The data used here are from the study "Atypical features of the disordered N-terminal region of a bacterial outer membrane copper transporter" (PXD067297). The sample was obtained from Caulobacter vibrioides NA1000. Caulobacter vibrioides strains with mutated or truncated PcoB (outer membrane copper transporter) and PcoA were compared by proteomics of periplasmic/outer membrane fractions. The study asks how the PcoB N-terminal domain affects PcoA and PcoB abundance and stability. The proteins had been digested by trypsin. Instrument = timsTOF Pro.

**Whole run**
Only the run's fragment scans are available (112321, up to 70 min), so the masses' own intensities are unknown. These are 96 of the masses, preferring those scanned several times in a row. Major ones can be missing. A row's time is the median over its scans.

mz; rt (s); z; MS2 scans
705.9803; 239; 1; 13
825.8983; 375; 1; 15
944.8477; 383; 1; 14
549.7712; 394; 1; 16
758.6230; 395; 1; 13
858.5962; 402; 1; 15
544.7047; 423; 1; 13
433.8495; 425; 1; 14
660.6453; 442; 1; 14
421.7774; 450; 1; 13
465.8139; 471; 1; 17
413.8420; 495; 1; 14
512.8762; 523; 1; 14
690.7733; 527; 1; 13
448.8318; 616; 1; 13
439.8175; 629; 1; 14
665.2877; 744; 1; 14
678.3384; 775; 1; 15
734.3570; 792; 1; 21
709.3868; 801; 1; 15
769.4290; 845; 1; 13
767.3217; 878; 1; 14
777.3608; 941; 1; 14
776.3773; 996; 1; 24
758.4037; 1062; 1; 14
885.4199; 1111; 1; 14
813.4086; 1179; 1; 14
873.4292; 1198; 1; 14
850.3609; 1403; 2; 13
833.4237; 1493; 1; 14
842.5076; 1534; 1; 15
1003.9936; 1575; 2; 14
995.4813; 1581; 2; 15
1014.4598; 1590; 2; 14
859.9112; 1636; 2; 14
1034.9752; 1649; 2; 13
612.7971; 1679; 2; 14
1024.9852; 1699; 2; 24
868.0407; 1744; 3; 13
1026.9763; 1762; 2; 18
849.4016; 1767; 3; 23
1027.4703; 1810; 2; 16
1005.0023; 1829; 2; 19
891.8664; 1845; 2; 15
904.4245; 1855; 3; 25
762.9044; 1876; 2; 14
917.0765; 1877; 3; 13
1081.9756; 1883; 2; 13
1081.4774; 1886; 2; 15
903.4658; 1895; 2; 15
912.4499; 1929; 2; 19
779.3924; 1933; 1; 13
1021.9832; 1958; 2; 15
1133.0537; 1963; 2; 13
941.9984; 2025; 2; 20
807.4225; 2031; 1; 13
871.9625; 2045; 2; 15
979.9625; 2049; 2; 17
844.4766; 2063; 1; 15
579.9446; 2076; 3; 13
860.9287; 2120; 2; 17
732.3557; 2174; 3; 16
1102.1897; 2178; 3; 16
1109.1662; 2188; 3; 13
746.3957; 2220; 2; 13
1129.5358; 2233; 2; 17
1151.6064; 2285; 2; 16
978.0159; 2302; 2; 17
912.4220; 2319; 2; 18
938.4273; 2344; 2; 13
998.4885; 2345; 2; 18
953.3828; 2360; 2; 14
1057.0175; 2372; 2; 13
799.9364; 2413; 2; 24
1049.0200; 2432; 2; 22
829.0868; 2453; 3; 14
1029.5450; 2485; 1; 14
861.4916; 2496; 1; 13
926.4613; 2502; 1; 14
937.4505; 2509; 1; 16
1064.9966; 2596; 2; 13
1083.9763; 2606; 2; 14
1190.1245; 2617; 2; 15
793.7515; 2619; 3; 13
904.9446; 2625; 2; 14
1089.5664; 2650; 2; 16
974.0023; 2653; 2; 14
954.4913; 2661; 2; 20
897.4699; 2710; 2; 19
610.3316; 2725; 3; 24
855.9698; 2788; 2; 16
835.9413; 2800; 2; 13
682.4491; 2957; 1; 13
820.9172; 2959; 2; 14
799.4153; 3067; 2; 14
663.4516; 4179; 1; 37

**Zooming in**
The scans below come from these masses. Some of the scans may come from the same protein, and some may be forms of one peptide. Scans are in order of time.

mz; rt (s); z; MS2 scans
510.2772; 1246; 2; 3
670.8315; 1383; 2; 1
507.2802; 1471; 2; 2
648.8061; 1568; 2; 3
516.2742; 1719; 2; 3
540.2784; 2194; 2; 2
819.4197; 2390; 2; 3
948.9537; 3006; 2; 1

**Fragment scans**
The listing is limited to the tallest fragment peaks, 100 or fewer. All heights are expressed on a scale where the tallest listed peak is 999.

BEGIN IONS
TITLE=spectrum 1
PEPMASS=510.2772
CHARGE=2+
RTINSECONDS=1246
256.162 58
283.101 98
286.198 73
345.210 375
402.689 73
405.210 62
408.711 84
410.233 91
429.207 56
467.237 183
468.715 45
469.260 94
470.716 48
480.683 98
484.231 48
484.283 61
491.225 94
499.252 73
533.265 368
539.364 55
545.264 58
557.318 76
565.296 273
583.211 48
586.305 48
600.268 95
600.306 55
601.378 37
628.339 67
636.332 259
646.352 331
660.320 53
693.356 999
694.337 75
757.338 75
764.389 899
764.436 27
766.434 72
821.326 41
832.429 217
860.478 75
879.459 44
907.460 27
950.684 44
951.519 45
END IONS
Peak labels: 345.210 = y(3) +PTK | 565.296 = y(5) +GY | 636.332 = y(6) +A | 693.356 = y(7) +G | 764.389 = y(8) +A | 256.162 = b(3) +AAL
Sequences that fit:
- AALAGAGYPTK 0.99
From: Major facilitator superfamily transporter (CCNA_00025, A0A0H3C3L7)

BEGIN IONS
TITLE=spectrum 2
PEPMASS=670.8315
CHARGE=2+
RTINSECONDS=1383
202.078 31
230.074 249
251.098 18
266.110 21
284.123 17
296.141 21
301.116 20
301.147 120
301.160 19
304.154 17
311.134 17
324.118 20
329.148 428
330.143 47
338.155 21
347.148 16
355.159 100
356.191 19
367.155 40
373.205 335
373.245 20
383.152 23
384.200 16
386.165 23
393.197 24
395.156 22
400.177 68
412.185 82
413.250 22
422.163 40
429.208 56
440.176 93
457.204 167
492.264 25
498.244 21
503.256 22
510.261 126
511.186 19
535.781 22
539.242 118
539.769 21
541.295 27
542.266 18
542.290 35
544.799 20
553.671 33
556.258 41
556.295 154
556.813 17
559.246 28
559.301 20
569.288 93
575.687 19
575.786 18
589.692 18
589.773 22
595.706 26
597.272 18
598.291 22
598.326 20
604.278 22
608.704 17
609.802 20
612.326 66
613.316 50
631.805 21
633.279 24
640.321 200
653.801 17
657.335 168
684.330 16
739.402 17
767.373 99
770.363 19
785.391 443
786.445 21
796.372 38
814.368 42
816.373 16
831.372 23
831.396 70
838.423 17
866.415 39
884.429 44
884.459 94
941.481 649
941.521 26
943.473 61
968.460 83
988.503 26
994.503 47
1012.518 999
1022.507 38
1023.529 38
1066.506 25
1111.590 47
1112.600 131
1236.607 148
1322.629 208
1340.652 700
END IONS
Peak labels: 373.205 = y(3) +PEK | 510.261 = y(4) +H | 657.335 = y(5) +F | 785.391 = y(6) +Q | 393.197 = y(6) 2+ | 884.459 = y(7) +V | 941.481 = y(8) +G | 1012.518 = y(9) +A | 1111.590 = y(10) +V | 556.295 = y(10) 2+ | 613.316 = y(11) 2+ +N | 230.074 = b(2) +DN | 329.148 = b(3) +V | 400.177 = b(4) +A | 457.204 = b(5) +G | 684.330 = b(7) +VQ | 831.396 = b(8) +F | 968.460 = b(9) +H | 492.264 = y(4)-H2O | 767.373 = y(6)-H2O | 384.200 = y(6)-H2O 2+ | 994.503 = y(9)-H2O | 498.244 = y(9)-NH3 2+ | 311.134 = b(3)-H2O | 383.152 = b(4)-NH3 | 440.176 = b(5)-NH3 | 539.242 = b(6)-NH3 | 814.368 = b(8)-NH3 | 202.078 = a(2) | 301.147 = a(3) | 429.208 = a(5) | 1340.652 = p | 356.191 = int(AGVQ)
Sequences that fit:
- DNVAGVQFHPEK 0.99
From: Imidazole glycerol phosphate synthase subunit HisH (hisH, Q9A231)

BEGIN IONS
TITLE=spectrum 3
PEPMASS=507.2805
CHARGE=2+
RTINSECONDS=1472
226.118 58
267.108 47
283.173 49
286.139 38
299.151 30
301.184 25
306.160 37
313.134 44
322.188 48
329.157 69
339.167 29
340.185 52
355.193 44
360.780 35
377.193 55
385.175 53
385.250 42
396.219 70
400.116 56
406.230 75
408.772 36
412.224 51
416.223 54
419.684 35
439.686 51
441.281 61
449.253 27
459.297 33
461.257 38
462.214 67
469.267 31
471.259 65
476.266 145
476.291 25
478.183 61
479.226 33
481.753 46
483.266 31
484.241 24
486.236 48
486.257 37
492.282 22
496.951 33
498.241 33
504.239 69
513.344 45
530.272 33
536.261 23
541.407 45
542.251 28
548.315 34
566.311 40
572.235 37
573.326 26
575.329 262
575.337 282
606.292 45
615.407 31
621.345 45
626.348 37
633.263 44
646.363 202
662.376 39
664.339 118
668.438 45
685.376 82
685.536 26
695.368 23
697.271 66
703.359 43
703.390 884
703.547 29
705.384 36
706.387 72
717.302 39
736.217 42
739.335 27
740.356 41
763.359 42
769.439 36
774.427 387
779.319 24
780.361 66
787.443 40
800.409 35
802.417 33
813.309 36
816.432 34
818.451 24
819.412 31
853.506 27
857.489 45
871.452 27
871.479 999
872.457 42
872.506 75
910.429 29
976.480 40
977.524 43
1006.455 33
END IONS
Peak labels: 306.160 = y(2) +MR | 476.266 = y(4) +AV | 575.337 = y(5) +V | 646.363 = y(6) +A | 703.390 = y(7) +G | 774.427 = y(8) +A | 871.479 = y(9) +P | 226.118 = int(PAG)
Sequences that fit:
- AAPAGAVAVMR 0.99
From: Major facilitator superfamily transporter (CCNA_00025, A0A0H3C3L7)

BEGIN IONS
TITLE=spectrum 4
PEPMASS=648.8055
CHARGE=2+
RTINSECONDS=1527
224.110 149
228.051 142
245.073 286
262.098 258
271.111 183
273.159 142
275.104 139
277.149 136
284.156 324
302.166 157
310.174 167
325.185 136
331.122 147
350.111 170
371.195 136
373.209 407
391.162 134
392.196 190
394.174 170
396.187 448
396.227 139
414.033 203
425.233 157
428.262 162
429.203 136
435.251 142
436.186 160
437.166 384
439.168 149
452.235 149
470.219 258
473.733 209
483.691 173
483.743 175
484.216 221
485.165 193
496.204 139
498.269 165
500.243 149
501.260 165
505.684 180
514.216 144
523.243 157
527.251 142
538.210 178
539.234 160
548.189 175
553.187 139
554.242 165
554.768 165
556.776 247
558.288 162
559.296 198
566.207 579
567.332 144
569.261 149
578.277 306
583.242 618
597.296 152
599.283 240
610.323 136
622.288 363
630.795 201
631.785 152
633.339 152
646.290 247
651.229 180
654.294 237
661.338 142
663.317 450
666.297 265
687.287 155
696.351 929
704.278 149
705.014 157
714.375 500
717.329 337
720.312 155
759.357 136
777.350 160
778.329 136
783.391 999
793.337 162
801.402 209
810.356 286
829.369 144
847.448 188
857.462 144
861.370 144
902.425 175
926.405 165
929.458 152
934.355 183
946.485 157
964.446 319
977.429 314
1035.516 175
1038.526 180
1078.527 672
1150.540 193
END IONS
Peak labels: 262.098 = y(2) +NE | 496.204 = y(4) +YA | 583.242 = y(5) +S | 810.356 = y(8) +AGV | 302.166 = b(3) +STL | 373.209 = b(4) +A | 558.288 = b(6) +NA | 714.375 = b(8) +GV | 801.402 = b(9) +S | 1035.516 = b(11) +YA | 245.073 = y(2)-NH3 | 566.207 = y(5)-NH3 | 793.337 = y(8)-NH3 | 977.429 = y(10)-H2O | 284.156 = b(3)-H2O | 470.219 = b(5)-NH3 | 597.296 = b(7)-H2O | 783.391 = b(9)-H2O
Sequences that fit:
- STLANAGVSYANE 0.99
From: Major facilitator superfamily transporter (CCNA_00025, A0A0H3C3L7)

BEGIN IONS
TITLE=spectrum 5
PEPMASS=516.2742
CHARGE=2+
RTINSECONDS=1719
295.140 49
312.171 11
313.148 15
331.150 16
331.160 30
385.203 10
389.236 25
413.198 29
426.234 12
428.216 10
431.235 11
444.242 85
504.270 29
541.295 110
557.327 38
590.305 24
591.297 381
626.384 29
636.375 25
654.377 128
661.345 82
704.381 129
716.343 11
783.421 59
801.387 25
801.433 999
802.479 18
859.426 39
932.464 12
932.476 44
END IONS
Peak labels: 389.236 = y(3) +KLE | 504.270 = y(4) +D | 591.297 = y(5) +S | 704.381 = y(6) +I | 801.433 = y(7) +P | 932.476 = y(8) +M | 783.421 = y(7)-H2O | 313.148 = int(SDK-H2O) | 331.160 = int(SDK) | 444.242 = int(ISDK) | 541.295 = int(PISDK) | 654.377 = int(PISDKL)
Sequences that fit:
- VMPISDKLE 0.99
From: Tellurium resistance protein terC (CCNA_03796, A0A0H3CD83)

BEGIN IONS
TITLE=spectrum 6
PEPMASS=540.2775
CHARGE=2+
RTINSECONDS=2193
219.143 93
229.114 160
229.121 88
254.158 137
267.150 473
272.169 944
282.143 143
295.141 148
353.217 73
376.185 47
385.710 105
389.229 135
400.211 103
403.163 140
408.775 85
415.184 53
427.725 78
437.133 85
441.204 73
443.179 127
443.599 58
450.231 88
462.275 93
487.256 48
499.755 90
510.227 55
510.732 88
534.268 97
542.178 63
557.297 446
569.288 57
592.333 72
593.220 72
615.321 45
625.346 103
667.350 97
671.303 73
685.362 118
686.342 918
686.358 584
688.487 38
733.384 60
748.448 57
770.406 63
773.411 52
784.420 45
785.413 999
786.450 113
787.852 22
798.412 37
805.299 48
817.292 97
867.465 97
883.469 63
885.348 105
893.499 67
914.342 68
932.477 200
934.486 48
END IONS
Peak labels: 272.169 = y(2) +PR | 557.297 = y(5) +GID | 686.342 = y(6) +Q(+0.98) | 785.413 = y(7) +V | 932.477 = y(8) +F | 295.141 = b(2) +FF | 254.158 = y(2)-H2O | 267.150 = a(2) | 376.185 = int(FVQ(+0.98))
Sequences that fit:
- FFVQ(+0.98)GIDPR 0.99
From: Tellurium resistance protein terC (CCNA_03796, A0A0H3CD83)

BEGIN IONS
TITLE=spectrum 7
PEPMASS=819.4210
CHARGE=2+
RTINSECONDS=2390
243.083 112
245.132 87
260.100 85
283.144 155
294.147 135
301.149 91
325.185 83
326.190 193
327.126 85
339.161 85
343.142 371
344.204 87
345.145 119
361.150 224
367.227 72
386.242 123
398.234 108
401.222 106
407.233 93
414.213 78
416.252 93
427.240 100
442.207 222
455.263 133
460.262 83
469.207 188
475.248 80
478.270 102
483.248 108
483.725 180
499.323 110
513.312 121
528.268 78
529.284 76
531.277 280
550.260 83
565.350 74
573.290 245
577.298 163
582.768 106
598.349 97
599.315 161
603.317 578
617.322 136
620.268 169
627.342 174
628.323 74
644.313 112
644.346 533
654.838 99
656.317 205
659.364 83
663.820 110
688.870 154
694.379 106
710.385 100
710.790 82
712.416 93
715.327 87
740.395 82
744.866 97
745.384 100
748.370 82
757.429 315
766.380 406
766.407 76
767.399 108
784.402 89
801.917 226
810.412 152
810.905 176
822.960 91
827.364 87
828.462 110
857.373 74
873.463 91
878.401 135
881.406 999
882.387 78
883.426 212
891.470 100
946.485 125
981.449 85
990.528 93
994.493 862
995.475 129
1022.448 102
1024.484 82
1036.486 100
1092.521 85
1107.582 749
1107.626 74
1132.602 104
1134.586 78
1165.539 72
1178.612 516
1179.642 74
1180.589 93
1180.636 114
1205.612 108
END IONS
Peak labels: 603.317 = y(6) | 766.380 = y(7) +Y | 881.406 = y(8) +D | 994.493 = y(9) +I | 1107.582 = y(10) +L | 1178.612 = y(11) +A | 361.150 = b(3) +MQT | 644.346 = b(6) +VAL | 757.429 = b(7) +I | 1092.521 = b(10) +DYG | 748.370 = y(7)-H2O | 745.384 = y(14)-NH3 2+ | 243.083 = b(2)-NH3 | 343.142 = b(3)-H2O | 442.207 = b(4)-H2O | 740.395 = b(7)-NH3 | 810.412 = p-H2O 2+ | 810.905 = p-NH3 2+
Sequences that fit:
- MQTVALIDYGSGNLR 0.99
From: Imidazole glycerol phosphate synthase subunit HisH (hisH, Q9A231)

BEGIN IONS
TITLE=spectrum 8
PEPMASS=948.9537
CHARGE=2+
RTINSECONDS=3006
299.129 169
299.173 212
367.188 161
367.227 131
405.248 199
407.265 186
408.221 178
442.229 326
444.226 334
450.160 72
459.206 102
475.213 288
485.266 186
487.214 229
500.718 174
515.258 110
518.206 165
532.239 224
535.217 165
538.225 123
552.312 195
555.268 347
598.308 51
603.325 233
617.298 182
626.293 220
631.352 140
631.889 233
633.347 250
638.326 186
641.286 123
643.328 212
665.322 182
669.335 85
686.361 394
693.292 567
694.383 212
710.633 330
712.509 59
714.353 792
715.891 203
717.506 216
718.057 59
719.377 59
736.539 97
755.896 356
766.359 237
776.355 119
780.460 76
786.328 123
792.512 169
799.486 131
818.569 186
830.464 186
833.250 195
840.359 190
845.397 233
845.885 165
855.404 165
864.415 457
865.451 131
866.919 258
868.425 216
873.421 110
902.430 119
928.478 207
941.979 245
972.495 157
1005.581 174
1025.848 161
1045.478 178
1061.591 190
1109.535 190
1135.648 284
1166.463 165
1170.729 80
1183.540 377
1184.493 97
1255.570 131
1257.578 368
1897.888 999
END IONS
Peak labels: 535.217 = y(4) | 693.292 = y(6) +AS | 840.359 = y(7) +F | 1183.540 = y(10) +PFV | 299.173 = b(3) +VAQ | 643.328 = b(6) +AC(+57.02)L | 714.353 = b(7) +A | 855.404 = y(15)-NH3 2+ | 626.293 = b(6)-NH3 | 866.919 = b(16)-NH3 2+
Sequences that fit:
- VAQAC(+57.02)LAPFVFASHSYE 0.80
From: 8-oxo-dGTP diphosphatase (CCNA_00876, A0A0H3C810), if the peptide is right

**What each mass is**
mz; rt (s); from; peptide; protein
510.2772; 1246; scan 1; AALAGAGYPTK; Major facilitator superfamily transporter (A0A0H3C3L7)
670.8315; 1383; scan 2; DNVAGVQFHPEK; hisH
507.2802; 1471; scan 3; AAPAGAVAVMR; Major facilitator superfamily transporter (A0A0H3C3L7)
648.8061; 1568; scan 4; STLANAGVSYANE; Major facilitator superfamily transporter (A0A0H3C3L7)
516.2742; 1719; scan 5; VMPISDKLE; Tellurium resistance protein terC (A0A0H3CD83)
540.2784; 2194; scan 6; FFVQ(+0.98)GIDPR; Tellurium resistance protein terC (A0A0H3CD83)
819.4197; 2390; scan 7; MQTVALIDYGSGNLR; hisH
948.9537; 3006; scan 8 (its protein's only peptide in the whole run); VAQAC(+57.02)LAPFVFASHSYE (uncertain); 8-oxo-dGTP diphosphatase (A0A0H3C810), if the peptide is right (rests on one peptide)

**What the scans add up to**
- Scans 1, 3 and 4: 3 peptides of Major facilitator superfamily transporter (CCNA_00025, A0A0H3C3L7). These scans cover residues 379-402 and 434-444 of its 550 residues.
- Scans 2 and 7: 2 peptides of Imidazole glycerol phosphate synthase subunit HisH (hisH, Q9A231). These scans cover residues 1-15 and 185-196 of its 213 residues.
- Scans 5 and 6: 2 peptides of Tellurium resistance protein terC (CCNA_03796, A0A0H3CD83). These scans cover residues 181-189 and 193-201 of its 336 residues.